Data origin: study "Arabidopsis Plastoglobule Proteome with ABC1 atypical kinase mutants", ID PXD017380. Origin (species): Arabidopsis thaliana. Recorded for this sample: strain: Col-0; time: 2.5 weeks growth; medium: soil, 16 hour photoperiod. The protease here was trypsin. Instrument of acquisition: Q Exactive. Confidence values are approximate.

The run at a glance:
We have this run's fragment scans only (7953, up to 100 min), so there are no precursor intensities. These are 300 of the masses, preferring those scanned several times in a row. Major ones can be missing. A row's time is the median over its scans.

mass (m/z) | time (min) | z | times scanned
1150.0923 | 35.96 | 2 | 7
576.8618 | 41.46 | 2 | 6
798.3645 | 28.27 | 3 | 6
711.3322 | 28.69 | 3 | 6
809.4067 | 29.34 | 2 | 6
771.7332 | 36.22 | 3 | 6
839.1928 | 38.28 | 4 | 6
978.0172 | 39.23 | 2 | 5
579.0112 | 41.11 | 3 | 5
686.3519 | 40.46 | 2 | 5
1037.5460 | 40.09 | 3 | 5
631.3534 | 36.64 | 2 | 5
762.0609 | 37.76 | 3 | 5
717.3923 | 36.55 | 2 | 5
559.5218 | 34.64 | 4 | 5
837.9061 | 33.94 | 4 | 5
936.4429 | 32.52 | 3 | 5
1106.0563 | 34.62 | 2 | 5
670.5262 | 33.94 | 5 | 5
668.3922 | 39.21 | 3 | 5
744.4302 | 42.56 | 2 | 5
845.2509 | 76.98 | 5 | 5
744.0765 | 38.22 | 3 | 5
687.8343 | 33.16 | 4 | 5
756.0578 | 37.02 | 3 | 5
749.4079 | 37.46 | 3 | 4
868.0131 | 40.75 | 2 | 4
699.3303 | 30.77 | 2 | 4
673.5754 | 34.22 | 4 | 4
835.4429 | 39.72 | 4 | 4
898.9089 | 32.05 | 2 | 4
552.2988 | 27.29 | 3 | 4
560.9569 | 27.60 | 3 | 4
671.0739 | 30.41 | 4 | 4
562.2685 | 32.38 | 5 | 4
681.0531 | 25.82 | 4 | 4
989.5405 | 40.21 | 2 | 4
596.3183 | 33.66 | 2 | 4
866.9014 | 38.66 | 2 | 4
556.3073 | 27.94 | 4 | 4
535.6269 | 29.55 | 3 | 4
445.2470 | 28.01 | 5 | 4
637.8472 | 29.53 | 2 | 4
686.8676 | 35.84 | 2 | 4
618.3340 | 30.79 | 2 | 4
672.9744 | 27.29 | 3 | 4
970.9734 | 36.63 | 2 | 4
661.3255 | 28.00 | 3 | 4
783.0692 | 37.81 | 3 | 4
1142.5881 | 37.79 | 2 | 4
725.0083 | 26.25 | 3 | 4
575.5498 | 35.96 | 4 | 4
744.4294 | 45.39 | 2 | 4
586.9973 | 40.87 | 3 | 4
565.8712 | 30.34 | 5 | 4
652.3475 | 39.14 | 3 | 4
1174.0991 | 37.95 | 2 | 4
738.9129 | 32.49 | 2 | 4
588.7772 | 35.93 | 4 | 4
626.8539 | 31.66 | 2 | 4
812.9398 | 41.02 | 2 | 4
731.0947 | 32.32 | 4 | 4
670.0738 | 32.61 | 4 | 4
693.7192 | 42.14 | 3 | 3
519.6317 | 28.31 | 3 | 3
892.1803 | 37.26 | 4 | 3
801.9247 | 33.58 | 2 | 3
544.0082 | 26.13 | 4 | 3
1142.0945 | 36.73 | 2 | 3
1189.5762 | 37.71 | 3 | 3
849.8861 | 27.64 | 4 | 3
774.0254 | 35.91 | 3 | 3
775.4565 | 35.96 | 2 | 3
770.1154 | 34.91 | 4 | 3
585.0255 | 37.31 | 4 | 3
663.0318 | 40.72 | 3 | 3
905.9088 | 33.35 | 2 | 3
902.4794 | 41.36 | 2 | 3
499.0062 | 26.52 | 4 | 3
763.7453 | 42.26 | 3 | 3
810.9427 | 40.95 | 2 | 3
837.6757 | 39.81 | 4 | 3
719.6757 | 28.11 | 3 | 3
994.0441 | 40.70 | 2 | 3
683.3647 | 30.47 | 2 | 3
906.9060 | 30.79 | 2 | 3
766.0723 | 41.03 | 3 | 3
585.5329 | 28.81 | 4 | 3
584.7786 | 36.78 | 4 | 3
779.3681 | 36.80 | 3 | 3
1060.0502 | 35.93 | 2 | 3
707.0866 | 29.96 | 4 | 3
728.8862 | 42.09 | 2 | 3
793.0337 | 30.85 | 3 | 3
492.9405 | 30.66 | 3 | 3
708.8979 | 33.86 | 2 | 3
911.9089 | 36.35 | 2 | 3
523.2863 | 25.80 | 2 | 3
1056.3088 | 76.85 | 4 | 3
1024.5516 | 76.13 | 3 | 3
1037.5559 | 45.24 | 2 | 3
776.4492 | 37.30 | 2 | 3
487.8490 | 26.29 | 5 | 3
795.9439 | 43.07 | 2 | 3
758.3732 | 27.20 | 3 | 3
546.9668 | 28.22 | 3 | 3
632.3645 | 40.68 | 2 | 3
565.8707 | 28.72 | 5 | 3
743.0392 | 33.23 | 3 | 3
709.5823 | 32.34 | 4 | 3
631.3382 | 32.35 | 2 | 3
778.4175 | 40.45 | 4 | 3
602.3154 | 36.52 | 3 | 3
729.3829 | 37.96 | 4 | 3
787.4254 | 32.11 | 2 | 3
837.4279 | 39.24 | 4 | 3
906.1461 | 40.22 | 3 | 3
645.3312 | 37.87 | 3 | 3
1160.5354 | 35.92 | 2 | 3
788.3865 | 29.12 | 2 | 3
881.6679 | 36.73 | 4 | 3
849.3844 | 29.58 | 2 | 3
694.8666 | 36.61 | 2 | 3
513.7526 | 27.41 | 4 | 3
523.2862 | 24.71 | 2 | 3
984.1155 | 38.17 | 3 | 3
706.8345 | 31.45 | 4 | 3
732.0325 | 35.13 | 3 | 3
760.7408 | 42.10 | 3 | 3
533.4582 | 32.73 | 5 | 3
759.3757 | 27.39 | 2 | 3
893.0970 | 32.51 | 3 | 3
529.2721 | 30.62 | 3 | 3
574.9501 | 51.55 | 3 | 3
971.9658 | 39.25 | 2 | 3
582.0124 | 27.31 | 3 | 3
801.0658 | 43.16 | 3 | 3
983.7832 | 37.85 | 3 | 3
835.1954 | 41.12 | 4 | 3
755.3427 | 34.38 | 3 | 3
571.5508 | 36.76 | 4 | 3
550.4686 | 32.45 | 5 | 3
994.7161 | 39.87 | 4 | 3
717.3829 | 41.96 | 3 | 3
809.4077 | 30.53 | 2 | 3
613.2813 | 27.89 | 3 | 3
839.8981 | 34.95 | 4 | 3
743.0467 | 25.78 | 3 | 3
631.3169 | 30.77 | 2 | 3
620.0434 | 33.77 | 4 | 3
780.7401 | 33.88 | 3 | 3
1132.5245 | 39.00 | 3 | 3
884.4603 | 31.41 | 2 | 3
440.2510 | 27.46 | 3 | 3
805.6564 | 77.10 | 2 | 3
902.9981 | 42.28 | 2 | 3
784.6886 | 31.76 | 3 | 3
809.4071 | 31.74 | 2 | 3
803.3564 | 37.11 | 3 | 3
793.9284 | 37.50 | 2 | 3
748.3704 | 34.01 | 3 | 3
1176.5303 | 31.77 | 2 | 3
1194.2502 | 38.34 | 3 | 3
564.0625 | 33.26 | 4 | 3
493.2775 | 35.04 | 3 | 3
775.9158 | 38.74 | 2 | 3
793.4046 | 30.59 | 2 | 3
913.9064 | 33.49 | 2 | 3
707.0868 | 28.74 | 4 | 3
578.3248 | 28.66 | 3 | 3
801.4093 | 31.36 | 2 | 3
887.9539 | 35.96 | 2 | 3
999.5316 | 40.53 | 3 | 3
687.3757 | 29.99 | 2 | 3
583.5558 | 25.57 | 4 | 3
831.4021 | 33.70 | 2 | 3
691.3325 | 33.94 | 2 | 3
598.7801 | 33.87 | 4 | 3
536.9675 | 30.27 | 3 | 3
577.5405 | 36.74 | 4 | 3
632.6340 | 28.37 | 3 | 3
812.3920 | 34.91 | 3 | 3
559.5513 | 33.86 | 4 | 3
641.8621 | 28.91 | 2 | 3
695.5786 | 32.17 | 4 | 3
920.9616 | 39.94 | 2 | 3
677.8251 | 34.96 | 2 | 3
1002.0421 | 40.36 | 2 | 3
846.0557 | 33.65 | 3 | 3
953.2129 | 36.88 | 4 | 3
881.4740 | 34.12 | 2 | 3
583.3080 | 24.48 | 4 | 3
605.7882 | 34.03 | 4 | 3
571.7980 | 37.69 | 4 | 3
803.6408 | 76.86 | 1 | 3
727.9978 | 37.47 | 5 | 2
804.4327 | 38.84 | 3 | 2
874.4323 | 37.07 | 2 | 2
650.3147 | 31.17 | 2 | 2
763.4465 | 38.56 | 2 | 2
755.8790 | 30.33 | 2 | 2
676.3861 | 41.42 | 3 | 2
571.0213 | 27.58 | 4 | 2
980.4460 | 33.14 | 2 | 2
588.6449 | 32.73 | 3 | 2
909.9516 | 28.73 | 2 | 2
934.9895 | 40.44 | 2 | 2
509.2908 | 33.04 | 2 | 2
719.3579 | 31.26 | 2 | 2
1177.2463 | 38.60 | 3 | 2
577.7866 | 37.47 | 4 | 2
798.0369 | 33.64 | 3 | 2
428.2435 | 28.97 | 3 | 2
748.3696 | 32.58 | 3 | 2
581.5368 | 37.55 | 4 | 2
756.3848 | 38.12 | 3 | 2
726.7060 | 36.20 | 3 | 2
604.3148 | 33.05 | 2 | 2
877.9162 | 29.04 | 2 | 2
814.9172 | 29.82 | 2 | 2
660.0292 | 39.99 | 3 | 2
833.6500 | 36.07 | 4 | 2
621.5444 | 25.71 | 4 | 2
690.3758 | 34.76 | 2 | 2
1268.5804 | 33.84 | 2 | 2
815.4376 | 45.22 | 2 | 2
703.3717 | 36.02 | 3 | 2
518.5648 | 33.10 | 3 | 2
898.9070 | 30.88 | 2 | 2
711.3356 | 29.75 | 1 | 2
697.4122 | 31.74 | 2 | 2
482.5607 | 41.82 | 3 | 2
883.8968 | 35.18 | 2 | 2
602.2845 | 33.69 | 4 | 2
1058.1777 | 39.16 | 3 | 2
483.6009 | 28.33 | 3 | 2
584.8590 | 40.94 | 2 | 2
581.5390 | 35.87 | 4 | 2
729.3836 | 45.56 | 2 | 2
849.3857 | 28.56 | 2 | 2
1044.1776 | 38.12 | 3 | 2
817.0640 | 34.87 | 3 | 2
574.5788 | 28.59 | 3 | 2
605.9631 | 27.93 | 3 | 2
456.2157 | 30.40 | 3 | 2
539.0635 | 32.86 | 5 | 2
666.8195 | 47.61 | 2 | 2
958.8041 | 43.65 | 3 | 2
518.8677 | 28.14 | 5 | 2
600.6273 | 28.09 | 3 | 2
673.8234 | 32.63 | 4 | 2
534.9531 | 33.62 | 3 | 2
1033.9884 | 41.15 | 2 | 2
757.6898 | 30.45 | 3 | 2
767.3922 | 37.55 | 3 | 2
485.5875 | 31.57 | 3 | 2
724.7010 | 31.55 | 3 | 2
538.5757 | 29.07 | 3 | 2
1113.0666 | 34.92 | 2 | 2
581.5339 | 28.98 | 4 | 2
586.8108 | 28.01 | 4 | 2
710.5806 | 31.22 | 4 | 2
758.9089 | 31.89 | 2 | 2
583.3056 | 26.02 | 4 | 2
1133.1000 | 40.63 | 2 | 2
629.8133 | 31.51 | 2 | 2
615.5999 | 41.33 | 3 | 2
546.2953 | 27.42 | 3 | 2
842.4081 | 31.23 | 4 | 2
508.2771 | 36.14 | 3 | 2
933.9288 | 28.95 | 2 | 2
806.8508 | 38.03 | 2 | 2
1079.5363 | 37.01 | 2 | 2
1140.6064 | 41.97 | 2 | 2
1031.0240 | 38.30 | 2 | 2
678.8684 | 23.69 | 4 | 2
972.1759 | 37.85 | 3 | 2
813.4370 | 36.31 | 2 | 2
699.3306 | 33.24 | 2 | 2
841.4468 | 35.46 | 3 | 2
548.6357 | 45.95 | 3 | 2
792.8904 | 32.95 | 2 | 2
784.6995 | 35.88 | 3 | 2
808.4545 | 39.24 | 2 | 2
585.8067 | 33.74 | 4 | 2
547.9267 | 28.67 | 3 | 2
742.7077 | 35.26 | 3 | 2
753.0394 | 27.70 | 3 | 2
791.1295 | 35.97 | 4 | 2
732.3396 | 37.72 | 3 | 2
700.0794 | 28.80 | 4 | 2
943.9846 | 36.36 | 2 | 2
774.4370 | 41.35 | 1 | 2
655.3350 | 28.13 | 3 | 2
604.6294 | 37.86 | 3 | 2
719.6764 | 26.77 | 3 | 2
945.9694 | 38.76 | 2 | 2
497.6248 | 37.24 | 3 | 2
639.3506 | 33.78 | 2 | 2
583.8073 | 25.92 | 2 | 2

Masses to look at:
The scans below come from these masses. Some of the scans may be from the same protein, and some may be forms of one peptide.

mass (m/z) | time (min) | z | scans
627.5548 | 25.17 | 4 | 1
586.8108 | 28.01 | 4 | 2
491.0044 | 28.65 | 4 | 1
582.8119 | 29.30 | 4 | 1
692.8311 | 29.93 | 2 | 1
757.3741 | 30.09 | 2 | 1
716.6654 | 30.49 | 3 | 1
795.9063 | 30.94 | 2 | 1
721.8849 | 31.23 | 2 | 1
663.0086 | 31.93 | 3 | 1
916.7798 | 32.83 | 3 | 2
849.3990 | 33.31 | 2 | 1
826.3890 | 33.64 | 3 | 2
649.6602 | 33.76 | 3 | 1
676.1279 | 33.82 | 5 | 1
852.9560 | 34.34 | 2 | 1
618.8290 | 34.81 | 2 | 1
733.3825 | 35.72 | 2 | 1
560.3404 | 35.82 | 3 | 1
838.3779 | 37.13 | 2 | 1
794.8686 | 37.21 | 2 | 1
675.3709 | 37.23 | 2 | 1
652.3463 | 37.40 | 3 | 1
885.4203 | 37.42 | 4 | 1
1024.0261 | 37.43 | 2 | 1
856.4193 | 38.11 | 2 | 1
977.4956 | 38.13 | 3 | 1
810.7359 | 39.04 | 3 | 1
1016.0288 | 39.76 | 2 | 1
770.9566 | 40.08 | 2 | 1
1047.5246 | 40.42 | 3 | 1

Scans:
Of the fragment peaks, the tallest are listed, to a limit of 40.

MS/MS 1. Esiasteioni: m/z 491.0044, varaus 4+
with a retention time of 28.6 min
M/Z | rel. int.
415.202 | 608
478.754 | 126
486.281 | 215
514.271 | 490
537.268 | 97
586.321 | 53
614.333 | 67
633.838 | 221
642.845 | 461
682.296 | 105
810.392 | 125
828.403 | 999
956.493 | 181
Rank 1: P[Oxidation]GIMVYGGTIKPGHFQDK 50%; else PGIM[Oxidation]VYGGTIKPGHFQDK 40%
The doubt is over which residue is modified.
Source protein: Dihydroxy-acid dehydratase, chloroplastic (DHAD, Q9LIR4)
Annotation (top candidate):
y7 828.403
b4 415.202
b5 514.271
y12++ 642.845
y12-H2O++ 633.838
y8 956.493
y8++ 478.754
y7-H2O 810.392
int PGHFQD 682.296
y4 537.268
y11++ 614.333

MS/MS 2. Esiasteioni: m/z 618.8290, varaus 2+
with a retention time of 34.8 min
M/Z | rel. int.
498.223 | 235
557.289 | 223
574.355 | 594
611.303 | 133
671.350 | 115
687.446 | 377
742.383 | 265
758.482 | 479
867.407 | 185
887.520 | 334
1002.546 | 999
Rank 1: SFDEAISIINK 99%
Source protein: Methylmalonate-semialdehyde dehydrogenase [acylating], mitochondrial (ALDH6B2, Q0WM29)
Annotation:
y9 1002.546
y5 574.355
y7 758.482
y6 687.446
y8 887.520

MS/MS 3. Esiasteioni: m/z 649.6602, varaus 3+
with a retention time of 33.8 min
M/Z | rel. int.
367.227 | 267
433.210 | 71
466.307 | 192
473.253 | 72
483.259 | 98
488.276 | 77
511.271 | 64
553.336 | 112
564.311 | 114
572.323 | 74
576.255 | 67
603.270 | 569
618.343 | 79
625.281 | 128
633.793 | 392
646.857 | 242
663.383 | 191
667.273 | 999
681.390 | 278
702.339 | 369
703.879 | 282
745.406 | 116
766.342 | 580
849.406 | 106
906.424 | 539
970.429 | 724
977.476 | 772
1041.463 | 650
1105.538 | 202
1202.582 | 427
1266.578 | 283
Rank 1: AGSPGIVVPQAGFVSM[Oxidation]EER 90%
Source protein: Glutamate--tRNA ligase, chloroplastic/mitochondrial (OVA3, Q9FEA2)
Annotation:
y5 667.273
y8 970.429
y9 1041.463
y6 766.342
y5-CH4SO 603.270
y11-CH4SO 1202.582
y11++ 633.793
y6-CH4SO 702.339
y11 1266.578
b8 681.390
b8-H2O 663.383
y11-NH3++ 625.281
b7-H2O 564.311
y7-CH4SO 849.406
b6 483.259
y3 433.210
y10-H2O++ 576.255

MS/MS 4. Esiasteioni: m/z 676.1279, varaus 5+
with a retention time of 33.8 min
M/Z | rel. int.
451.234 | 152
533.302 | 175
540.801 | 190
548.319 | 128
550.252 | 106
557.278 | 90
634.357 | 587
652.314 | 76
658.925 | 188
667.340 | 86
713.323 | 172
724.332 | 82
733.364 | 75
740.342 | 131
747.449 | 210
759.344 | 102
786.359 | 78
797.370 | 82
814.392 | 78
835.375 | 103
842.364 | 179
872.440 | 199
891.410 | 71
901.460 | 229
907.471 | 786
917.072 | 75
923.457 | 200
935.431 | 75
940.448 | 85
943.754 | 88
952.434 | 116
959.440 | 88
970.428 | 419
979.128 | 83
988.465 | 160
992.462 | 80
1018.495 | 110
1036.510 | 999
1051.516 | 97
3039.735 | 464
Rank 1: unassigned

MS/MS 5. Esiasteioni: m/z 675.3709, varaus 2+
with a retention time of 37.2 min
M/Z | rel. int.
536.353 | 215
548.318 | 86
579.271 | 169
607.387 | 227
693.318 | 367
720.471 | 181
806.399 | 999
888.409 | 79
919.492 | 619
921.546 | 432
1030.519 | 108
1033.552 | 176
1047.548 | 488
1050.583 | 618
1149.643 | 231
Rank 1: AEVENSIAYLLK 99%
Source protein: Phytyl ester synthase 1, chloroplastic (PES1, Q9ZVN2)
Annotation:
y9 1050.583
y8 921.546
y10 1149.643
y5 607.387
y4 536.353
y6 720.471
y9-NH3 1033.552

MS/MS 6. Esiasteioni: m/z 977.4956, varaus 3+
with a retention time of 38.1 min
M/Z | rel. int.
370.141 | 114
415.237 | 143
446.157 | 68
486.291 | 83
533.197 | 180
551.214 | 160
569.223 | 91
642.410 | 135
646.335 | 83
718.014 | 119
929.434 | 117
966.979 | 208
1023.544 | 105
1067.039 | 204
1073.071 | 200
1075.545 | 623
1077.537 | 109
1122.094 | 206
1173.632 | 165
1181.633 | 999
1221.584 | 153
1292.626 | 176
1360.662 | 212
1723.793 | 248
Rank 1: unassigned

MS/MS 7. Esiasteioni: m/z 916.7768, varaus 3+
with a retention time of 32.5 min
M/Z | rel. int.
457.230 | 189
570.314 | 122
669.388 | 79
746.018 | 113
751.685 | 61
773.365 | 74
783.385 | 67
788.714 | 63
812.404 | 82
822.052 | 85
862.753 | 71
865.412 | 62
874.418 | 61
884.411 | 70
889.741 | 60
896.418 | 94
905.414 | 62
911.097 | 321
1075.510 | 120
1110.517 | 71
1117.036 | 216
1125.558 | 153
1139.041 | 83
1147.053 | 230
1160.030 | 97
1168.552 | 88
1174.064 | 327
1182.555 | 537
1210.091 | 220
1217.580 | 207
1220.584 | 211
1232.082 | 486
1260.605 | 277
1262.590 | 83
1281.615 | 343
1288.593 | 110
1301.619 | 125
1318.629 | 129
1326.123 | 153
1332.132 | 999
Rank 1: no reliable match

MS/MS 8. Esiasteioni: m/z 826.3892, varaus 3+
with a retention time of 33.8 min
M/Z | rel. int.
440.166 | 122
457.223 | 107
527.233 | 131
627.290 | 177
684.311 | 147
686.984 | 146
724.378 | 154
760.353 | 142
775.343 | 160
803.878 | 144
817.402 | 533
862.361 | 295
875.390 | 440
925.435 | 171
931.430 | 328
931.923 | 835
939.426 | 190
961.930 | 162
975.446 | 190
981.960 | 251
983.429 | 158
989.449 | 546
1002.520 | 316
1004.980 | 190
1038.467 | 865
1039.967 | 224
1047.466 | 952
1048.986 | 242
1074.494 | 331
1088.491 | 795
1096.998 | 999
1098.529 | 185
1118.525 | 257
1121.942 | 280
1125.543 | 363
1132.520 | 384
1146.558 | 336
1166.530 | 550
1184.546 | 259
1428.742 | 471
Rank 1: no reliable match

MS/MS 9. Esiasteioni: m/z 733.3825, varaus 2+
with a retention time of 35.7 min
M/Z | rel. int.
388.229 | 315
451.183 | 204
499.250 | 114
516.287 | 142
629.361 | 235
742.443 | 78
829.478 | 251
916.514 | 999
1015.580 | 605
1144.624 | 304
Rank 1: SSFEVSSLLQGPSK 99%
Source protein: Carboxyl-terminal-processing peptidase 1, chloroplastic (CTPA1, F4KHG6)
Annotation:
y9 916.514
y10 1015.580
y11 1144.624
y8 829.478
y6 629.361
b4 451.183
y5-NH3 499.250
y7 742.443

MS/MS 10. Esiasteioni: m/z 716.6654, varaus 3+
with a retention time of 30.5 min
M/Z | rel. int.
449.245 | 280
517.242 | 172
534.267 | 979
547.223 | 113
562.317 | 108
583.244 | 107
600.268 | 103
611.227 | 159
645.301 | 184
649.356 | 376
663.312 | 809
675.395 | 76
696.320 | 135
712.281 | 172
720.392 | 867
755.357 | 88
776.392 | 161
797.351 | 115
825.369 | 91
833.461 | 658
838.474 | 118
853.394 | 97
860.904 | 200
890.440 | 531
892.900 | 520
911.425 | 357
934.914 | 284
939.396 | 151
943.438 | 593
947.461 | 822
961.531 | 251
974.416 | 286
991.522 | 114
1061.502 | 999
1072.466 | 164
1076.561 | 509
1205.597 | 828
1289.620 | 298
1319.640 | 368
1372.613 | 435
Rank 1: YVTPNHM[Oxidation]DINGGGIEPDFR 99%
Source protein: Carboxyl-terminal-processing peptidase 1, chloroplastic (CTPA1, F4KHG6)
Annotation:
y10 1061.502
y4 534.267
y9 947.461
y5 663.312
y17++ 943.438
y8 890.440
y16++ 892.900
b13 1372.613
y12 1289.620
b8 974.416
y17-NH3++ 934.914
y16-CH4SO++ 860.904
y12++ 645.301
y4-NH3 517.242
y6 776.392
int PNHM[Oxidation]D 611.227
Probably mixed in: LNEDQLASLSSQK, 2+, precursor 716.87. Ions: b5 600.268, y6 649.356, y7 720.392, y9 961.531, y10 1076.561, y11 1205.597, y12 1319.640

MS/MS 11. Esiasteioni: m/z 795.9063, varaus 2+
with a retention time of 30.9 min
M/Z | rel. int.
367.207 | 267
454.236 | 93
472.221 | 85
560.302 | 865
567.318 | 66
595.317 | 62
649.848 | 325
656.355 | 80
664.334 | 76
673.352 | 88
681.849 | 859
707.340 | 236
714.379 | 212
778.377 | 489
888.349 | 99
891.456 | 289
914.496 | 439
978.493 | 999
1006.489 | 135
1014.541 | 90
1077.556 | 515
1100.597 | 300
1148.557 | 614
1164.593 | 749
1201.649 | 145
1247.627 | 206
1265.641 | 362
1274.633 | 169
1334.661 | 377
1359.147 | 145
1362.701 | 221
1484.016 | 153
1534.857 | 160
Rank 1: DIPTSVSLAM[Oxidation]PTSQK 99%
Source protein: Methylmalonate-semialdehyde dehydrogenase [acylating], mitochondrial (ALDH6B2, Q0WM29)
Annotation:
y9 978.493
y5 560.302
y13++ 681.849
y11 1164.593
y10 1077.556
y7 778.377
y9-CH4SO 914.496
y12 1265.641
y13-CH4SO++ 649.848
y11-CH4SO 1100.597
y8 891.456
y6 707.340
y13 1362.701
y7-CH4SO 714.379
y12-H2O 1247.627
y12-CH4SO 1201.649

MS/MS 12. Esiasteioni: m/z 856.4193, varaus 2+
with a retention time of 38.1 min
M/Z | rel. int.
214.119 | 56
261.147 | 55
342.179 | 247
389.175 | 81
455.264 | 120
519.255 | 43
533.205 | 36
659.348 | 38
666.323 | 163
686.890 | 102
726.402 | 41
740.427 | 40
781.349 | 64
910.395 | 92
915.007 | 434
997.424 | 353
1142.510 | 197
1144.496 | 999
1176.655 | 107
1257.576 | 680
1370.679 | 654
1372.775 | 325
Rank 1: NVQLIFSEDFGTEGR 99%
Source protein: Glucose-6-phosphate 1-dehydrogenase 1, chloroplastic (G6PD1, Q43727)
Annotation:
y10 1144.496
y11 1257.576
y12 1370.679
y9 997.424
b3 342.179
y6 666.323
b4 455.264
y8 910.395
y7 781.349
b2 214.119
y5 519.255

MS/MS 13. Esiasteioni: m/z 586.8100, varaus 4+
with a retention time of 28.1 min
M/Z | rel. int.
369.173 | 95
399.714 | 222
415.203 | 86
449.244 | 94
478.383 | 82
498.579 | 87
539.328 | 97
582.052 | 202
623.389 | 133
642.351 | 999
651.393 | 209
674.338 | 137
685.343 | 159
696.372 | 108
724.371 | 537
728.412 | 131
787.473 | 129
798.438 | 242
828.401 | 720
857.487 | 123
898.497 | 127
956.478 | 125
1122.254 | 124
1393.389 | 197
Rank 1: LNRPGIM[Oxidation]VYGGTIKPGHFQDK 90%
Source protein: Dihydroxy-acid dehydratase, chloroplastic (DHAD, Q9LIR4)
Annotation:
y7 828.401
y13++ 724.371
b7 798.438
b7++ 399.714
b6 651.393
y5 674.338
y8 956.478
b8++ 449.244
int PGIM[Oxidation] 415.203

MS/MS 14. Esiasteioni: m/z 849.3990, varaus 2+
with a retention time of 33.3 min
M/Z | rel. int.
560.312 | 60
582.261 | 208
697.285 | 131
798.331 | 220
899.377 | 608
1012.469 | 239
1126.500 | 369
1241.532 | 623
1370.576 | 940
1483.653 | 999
Rank 1: TILEDNLTTDYDER 99%
Source protein: D-lactate dehydrogenase [cytochrome], mitochondrial (DLD, Q94AX4)
Annotation:
y12 1483.653
y11 1370.576
y10 1241.532
y7 899.377
y9 1126.500
y8 1012.469
y6 798.331
y4 582.261
y5 697.285

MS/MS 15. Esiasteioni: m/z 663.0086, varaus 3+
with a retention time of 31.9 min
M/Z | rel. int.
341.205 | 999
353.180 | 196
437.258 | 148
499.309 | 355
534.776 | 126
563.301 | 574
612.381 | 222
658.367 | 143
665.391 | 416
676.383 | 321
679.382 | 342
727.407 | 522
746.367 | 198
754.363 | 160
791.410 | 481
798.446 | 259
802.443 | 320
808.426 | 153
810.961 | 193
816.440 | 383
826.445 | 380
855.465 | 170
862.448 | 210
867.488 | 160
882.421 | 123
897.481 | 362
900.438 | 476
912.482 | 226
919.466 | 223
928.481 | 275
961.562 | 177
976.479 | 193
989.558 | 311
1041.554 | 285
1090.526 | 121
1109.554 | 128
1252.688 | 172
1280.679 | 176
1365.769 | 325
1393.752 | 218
Rank 1: VVHTIEFANGGADIQIM[Oxidation]R 99%
Source protein: Uncharacterized protein At2g44760 (O80515)
Annotation:
y4 563.301
y6-CH4SO 727.407
y6 791.410
b7 826.445
b8 897.481
b6 679.382
y5 676.383
a7 798.446
y8 919.466
y5-CH4SO 612.381
y7 862.448
y9 976.479
y8-CH4SO 855.465
b7-H2O 808.426
b4 437.258
b10++ 534.776
y10 1090.526

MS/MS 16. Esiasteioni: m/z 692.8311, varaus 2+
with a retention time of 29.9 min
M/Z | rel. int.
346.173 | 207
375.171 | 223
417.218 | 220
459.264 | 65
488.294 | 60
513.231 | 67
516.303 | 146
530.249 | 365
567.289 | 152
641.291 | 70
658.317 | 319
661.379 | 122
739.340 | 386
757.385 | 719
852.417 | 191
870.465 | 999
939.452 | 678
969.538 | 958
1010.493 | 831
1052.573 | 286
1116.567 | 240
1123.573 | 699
Rank 1: NM[Oxidation]LASLGDQYTR 99%
Source protein: Carboxyl-terminal-processing peptidase 1, chloroplastic (CTPA1, F4KHG6)
Annotation:
y9 1010.493
y10 1123.573
y8 939.452
y6 739.340
b3 375.171
y7 852.417
y4 567.289

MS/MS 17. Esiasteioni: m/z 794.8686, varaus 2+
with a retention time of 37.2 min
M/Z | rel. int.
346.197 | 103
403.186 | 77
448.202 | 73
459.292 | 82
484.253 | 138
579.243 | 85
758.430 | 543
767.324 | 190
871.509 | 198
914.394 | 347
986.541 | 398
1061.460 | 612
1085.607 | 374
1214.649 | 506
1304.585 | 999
Rank 1: NAVGSVFFSTMEDGK 90%
Source protein: Phytyl ester synthase 1, chloroplastic (PES1, Q9ZVN2)
Annotation:
y12 1304.585
y9 1061.460
y8 914.394
y7 767.324
y5 579.243
y4 448.202
Probably mixed in: VSSVEVDLPAMLAQK, 2+, precursor 793.93. Ions: y4 459.292, y8 871.509, y10 1085.607, y11 1214.649

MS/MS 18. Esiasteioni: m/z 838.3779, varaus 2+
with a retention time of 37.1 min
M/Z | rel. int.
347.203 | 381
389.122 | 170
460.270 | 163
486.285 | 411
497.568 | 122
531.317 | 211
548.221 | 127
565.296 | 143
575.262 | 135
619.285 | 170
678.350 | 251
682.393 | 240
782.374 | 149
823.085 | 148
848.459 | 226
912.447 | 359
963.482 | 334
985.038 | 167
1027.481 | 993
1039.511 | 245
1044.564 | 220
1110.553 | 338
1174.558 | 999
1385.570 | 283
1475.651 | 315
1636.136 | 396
Rank 1: LSGDEFDSFM[Oxidation]ALAEK 99%
Source protein: Protein disulfide isomerase-like 1-2 (PDIL1-2, Q9SRG3)
Annotation:
y10 1174.558
y9 1027.481
y8 912.447
y10-CH4SO 1110.553
y9-CH4SO 963.482
y13 1475.651
y6 678.350
y8-CH4SO 848.459
y5 531.317
y4 460.270

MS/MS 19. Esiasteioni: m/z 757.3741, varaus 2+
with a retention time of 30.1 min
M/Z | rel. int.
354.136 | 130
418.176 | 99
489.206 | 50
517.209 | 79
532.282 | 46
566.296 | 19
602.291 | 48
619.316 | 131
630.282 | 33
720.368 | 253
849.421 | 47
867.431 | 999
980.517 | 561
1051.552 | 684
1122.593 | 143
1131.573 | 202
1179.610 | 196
Rank 1: YGNGAAIFTSSGAAAR 99%
Source protein: Methylmalonate-semialdehyde dehydrogenase [acylating], mitochondrial (ALDH6B2, Q0WM29)
Annotation:
y9 867.431
y11 1051.552
y10 980.517
y8 720.368
y13 1179.610
y12 1122.593
y7 619.316
b6-NH3 517.209
y7-NH3 602.291
y9-H2O 849.421
y6 532.282
b7-NH3 630.282

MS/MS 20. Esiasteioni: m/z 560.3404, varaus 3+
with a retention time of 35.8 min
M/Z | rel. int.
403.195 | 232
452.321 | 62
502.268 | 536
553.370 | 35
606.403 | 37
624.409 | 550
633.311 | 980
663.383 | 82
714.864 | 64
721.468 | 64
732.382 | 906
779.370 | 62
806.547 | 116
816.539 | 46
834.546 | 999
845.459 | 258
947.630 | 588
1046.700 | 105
Rank 1: KPLITAPLIVMVNNR 99%
Source protein: Carboxyl-terminal-processing peptidase 1, chloroplastic (CTPA1, F4KHG6)
Annotation:
b8 834.546
y5 633.311
y6 732.382
b9 947.630
b6 624.409
y4 502.268
y7 845.459
a8 806.547
b10 1046.700
b7 721.468
b4 452.321
b8-H2O 816.539
b6-H2O 606.403
b5 553.370

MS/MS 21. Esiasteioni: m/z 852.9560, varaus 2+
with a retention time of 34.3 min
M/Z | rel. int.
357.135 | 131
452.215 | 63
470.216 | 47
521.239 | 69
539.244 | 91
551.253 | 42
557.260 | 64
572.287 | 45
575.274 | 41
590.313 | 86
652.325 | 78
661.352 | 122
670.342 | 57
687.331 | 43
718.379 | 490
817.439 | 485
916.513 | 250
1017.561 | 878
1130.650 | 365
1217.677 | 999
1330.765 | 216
Rank 1: GESTLSITVVGASGDLAK 99%
Source protein: Glucose-6-phosphate 1-dehydrogenase 1, chloroplastic (G6PD1, Q43727)
Annotation:
y13 1217.677
y11 1017.561
y8 718.379
y9 817.439
y12 1130.650
y10 916.513
y14 1330.765
b4-H2O 357.135
y7 661.352
y6 590.313
b6-H2O 557.260
b7-H2O 670.342
b5-H2O 470.216
b6 575.274

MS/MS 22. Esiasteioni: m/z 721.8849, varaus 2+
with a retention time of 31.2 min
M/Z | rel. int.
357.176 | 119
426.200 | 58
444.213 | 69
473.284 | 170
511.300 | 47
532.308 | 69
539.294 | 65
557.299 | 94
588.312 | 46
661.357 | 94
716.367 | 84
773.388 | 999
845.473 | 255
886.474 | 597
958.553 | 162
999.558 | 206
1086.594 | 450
Rank 1: LGGESLIGQDGIQR 99%
Source protein: Folate synthesis bifunctional protein, mitochondrial (MitHPPK/DHPS, Q9SZV3)
Annotation:
y7 773.388
y8 886.474
y10 1086.594
y9 999.558
y4 473.284
b4 357.176
b6 557.299
y6 716.367
b5 444.213
b5-H2O 426.200
y5 588.312
Probably mixed in: LNEQLAIESQGLK, 2+, precursor 721.90. Ions: y5 532.308, y6 661.357, y8 845.473, y9 958.553

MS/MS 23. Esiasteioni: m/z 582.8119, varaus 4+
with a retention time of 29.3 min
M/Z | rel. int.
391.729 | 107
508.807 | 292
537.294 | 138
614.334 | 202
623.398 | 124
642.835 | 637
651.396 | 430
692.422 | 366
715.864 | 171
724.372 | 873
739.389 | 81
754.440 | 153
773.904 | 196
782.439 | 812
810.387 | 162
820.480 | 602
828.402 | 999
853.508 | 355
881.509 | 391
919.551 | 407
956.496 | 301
Against scan 13, the neutral mass is about 15.99 Da lighter. Shared peaks include that scan's b6, y7, y8 and y13++. Moved by the same mass: that scan's b7 to 782.439.
Rank 1: LNRPGIMVYGGTIKPGHFQDK 90%
Source protein: Dihydroxy-acid dehydratase, chloroplastic (DHAD, Q9LIR4)
Annotation:
y7 828.402
y13++ 724.372
b7 782.439
y12++ 642.835
b6 651.396
b8 881.509
a8 853.508
y8 956.496
y11++ 614.334
y14++ 773.904
y13-NH3++ 715.864
y7-H2O 810.387
a7 754.440
a6 623.398

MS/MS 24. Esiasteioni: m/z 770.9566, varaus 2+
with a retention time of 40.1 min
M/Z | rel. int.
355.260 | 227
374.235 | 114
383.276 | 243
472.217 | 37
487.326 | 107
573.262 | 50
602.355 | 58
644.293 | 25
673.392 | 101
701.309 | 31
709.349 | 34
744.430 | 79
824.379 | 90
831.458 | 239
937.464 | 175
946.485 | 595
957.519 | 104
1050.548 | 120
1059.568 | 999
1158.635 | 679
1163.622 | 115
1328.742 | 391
Rank 1: VLGLVLDSAADIAGVK 90%
Source protein: Carboxyl-terminal-processing peptidase 1, chloroplastic (CTPA1, F4KHG6)
Annotation:
y11 1059.568
y12 1158.635
y10 946.485
y14 1328.742
y9 831.458
y4 374.235
y5 487.326
y7 673.392
y8 744.430
y6 602.355

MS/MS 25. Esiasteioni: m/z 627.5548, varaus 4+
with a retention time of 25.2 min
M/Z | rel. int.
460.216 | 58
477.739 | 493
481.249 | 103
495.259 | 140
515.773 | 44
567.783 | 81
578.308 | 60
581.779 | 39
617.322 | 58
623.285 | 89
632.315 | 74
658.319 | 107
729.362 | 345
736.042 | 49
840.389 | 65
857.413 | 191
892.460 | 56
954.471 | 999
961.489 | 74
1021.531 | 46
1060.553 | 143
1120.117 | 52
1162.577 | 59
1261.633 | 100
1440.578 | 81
Rank 1: YEGGSPAGSHKPNTAVPQAYYNAK 60%
Source protein: tryptophan synthase (AXX17_At5g35860, A0A178UFQ0), if the peptide is right
Annotation:
y8 954.471
y8++ 477.739
y6 729.362
y7 857.413
y4 495.259
y5 658.319
int PQAYY 623.285
y7-NH3 840.389
int PAGSHK 578.308

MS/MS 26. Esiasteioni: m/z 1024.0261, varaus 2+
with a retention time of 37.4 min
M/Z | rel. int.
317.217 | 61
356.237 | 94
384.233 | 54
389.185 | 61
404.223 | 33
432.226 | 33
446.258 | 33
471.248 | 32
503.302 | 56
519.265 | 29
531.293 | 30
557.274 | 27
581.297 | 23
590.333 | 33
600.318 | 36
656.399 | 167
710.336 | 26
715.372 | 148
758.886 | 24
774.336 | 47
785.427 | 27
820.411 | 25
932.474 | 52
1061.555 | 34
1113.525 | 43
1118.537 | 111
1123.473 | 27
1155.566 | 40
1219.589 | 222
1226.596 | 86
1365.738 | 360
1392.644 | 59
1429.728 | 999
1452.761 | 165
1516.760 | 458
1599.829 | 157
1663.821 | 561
Rank 1: GVGAVFSPITGEM[Oxidation]EPIEIGK 99%
Source protein: Uncharacterized protein At2g44760 (O80515)
Annotation:
y13 1429.728
y15 1663.821
y14 1516.760
y11 1219.589
y6 656.399
y14-CH4SO 1452.761
y15-CH4SO 1599.829
b8 715.372
y10 1118.537
y3 317.217
y8 932.474
b7-H2O 600.318
y4 446.258
b6 531.293
y7 785.427
y14++ 758.886

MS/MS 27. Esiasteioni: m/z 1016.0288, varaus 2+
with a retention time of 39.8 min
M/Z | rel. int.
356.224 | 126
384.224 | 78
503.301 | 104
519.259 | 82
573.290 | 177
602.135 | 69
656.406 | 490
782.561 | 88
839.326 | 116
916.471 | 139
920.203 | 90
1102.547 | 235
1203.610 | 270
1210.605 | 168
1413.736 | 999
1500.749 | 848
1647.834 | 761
Against scan 26, this peptide measures about 15.99 Da lighter. The peaks in common include scan 26's y6. Shifted by that mass: scan 26's y8 to 916.471, y10 to 1102.547, y11 to 1203.610, y13 to 1413.736, y14 to 1500.749.
Rank 1: GVGAVFSPITGEMEPIEIGK 90%
Source protein: Uncharacterized protein At2g44760 (O80515)
Annotation:
y13 1413.736
y14 1500.749
y15 1647.834
y6 656.406
y11 1203.610
y10 1102.547
y8 916.471
b5 384.224

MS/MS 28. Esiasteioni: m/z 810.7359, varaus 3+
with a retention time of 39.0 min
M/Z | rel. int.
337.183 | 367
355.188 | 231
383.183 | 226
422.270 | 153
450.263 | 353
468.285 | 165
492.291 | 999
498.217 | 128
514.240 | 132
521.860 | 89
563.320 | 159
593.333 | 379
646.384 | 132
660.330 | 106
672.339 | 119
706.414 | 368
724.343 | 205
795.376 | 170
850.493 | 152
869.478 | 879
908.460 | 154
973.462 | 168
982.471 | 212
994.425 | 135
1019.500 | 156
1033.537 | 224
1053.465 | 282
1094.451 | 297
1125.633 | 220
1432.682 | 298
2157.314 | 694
Rank 1: GPVTIPVGEMSESNYYLTPTFK 60%
Source protein: Uncharacterized protein At2g44760 (O80515), if the peptide is right
Annotation:
y4 492.291
y7 869.478
y5 593.333
y6 706.414
b4-H2O 337.183
b5-H2O 450.263
y12-NH3 1432.682
y17-NH3++ 973.462
b5 468.285
b7-H2O 646.384

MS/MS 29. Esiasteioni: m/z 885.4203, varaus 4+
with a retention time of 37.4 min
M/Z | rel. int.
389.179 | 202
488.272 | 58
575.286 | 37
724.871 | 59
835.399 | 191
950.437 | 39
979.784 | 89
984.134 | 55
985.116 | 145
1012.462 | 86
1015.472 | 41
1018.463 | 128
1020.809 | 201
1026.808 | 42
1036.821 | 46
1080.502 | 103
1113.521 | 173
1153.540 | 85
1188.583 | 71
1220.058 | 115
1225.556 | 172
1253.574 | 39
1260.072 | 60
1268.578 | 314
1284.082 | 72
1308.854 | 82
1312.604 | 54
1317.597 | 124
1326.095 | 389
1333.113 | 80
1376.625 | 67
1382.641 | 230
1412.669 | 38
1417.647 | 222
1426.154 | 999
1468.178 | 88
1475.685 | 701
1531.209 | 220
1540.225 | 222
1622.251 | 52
Rank 1: no confident match

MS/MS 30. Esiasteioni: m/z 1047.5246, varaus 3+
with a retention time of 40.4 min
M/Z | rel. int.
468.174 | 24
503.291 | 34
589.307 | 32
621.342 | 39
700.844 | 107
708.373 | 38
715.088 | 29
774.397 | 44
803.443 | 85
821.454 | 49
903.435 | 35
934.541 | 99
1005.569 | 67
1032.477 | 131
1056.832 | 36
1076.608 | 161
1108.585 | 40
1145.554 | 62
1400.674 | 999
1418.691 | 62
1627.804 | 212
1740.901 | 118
Rank 1: LHEVAASLIAAYDSGEIPSALEEGQGAWQK 90%
Source protein: Glutamate--tRNA ligase, chloroplastic/mitochondrial (OVA3, Q9FEA2)
Annotation:
y13 1400.674
b16 1627.804
b11 1076.608
y9 1032.477
b17 1740.901
y13++ 700.844
b9 934.541
b8-H2O 803.443
b10 1005.569
y10 1145.554
b8 821.454
y7 774.397
b6 621.342
b7 708.373
y8 903.435
b10++ 503.291
y5 589.307

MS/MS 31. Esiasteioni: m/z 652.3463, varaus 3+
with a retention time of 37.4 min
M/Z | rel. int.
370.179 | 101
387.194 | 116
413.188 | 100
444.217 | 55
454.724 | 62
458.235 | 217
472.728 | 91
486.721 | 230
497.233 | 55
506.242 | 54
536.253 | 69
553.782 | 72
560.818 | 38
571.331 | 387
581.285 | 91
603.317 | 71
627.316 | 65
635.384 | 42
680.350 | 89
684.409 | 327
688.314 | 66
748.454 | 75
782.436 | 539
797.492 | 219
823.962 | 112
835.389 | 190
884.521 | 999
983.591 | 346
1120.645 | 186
Rank 1: FPM[Oxidation]PQFAHVSLILAPDR 99%
Source protein: Glutamate--tRNA ligase, chloroplastic/mitochondrial (OVA3, Q9FEA2)
Annotation:
y8 884.521
y14++ 782.436
y5 571.331
y9 983.591
y6 684.409
b8++ 486.721
y7 797.492
y4 458.235
b7 835.389
y10 1120.645
y3 387.194
y3-NH3 370.179
int PQFAH 581.285
int PQFAHV 680.350
b9++ 536.253
int PM[Oxidation]PQFA 688.314
b11-H2O++ 627.316
y10++ 560.818

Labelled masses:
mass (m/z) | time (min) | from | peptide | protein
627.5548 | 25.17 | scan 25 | YEGGSPAGSHKPNTAVPQAYYNAK (uncertain) | tryptophan synthase (A0A178UFQ0), if the peptide is right
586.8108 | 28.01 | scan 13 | LNRPGIM[Oxidation]VYGGTIKPGHFQDK | DHAD
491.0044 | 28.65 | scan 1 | P[Oxidation]GIMVYGGTIKPGHFQDK (site uncertain) | DHAD
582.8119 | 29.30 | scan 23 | LNRPGIMVYGGTIKPGHFQDK | DHAD
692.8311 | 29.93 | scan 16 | NM[Oxidation]LASLGDQYTR | CTPA1
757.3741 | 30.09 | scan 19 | YGNGAAIFTSSGAAAR | ALDH6B2
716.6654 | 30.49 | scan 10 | YVTPNHM[Oxidation]DINGGGIEPDFR | CTPA1
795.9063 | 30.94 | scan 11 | DIPTSVSLAM[Oxidation]PTSQK | ALDH6B2
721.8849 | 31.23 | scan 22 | LGGESLIGQDGIQR | MitHPPK/DHPS
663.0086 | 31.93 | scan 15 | VVHTIEFANGGADIQIM[Oxidation]R | Uncharacterized protein At2g44760 (O80515)
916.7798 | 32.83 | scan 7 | unknown | -
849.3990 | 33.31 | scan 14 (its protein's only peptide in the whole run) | TILEDNLTTDYDER | DLD (rests on one peptide)
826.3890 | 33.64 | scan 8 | unknown | -
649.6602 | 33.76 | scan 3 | AGSPGIVVPQAGFVSM[Oxidation]EER | OVA3
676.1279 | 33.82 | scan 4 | unknown | -
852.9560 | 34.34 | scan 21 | GESTLSITVVGASGDLAK | G6PD1
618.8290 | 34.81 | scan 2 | SFDEAISIINK | ALDH6B2
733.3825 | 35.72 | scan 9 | SSFEVSSLLQGPSK | CTPA1
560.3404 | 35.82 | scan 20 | KPLITAPLIVMVNNR | CTPA1
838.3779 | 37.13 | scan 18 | LSGDEFDSFM[Oxidation]ALAEK | PDIL1-2
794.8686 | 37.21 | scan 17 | NAVGSVFFSTMEDGK | PES1
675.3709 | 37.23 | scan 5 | AEVENSIAYLLK | PES1
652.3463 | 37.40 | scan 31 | FPM[Oxidation]PQFAHVSLILAPDR | OVA3
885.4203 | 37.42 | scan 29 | unknown | -
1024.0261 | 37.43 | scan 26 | GVGAVFSPITGEM[Oxidation]EPIEIGK | Uncharacterized protein At2g44760 (O80515)
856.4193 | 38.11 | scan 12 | NVQLIFSEDFGTEGR | G6PD1
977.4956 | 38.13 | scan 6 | unknown | -
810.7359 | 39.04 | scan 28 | GPVTIPVGEMSESNYYLTPTFK (uncertain) | Uncharacterized protein At2g44760 (O80515), if the peptide is right
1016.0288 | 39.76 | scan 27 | GVGAVFSPITGEMEPIEIGK | Uncharacterized protein At2g44760 (O80515)
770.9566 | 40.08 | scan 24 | VLGLVLDSAADIAGVK | CTPA1
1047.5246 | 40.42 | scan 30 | LHEVAASLIAAYDSGEIPSALEEGQGAWQK | OVA3

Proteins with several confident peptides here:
- Scans 1, 13 and 23: 2 peptides of Dihydroxy-acid dehydratase, chloroplastic (DHAD, Q9LIR4). These scans cover residues 187-207 of its 608 residues.
- Scans 2, 11 and 19: 3 peptides of Methylmalonate-semialdehyde dehydrogenase [acylating], mitochondrial (ALDH6B2, Q0WM29). These scans cover residues 504-514, 517-532 and 592-606 of its 607 residues.
- Scans 3, 30 and 31: 3 peptides of Glutamate--tRNA ligase, chloroplastic/mitochondrial (OVA3, Q9FEA2). These scans cover residues 283-299, 452-481 and 524-542 of its 570 residues.
- Scans 5 and 17: 2 peptides of Phytyl ester synthase 1, chloroplastic (PES1, Q9ZVN2). These scans cover residues 419-433 and 662-673 of its 704 residues.
- Scans 9, 10, 16, 20 and 24: 5 peptides of Carboxyl-terminal-processing peptidase 1, chloroplastic (CTPA1, F4KHG6). These scans cover residues 171-182, 218-233, 250-263, 386-400 and 450-468 of its 489 residues.
- Scans 12 and 21: 2 peptides of Glucose-6-phosphate 1-dehydrogenase 1, chloroplastic (G6PD1, Q43727). These scans cover residues 87-104 and 295-309 of its 576 residues.
- Scans 15, 26 and 27: 2 peptides of Uncharacterized protein At2g44760 (O80515). These scans cover residues 163-182 and 321-338 of its 504 residues. Scan 28 may belong here too.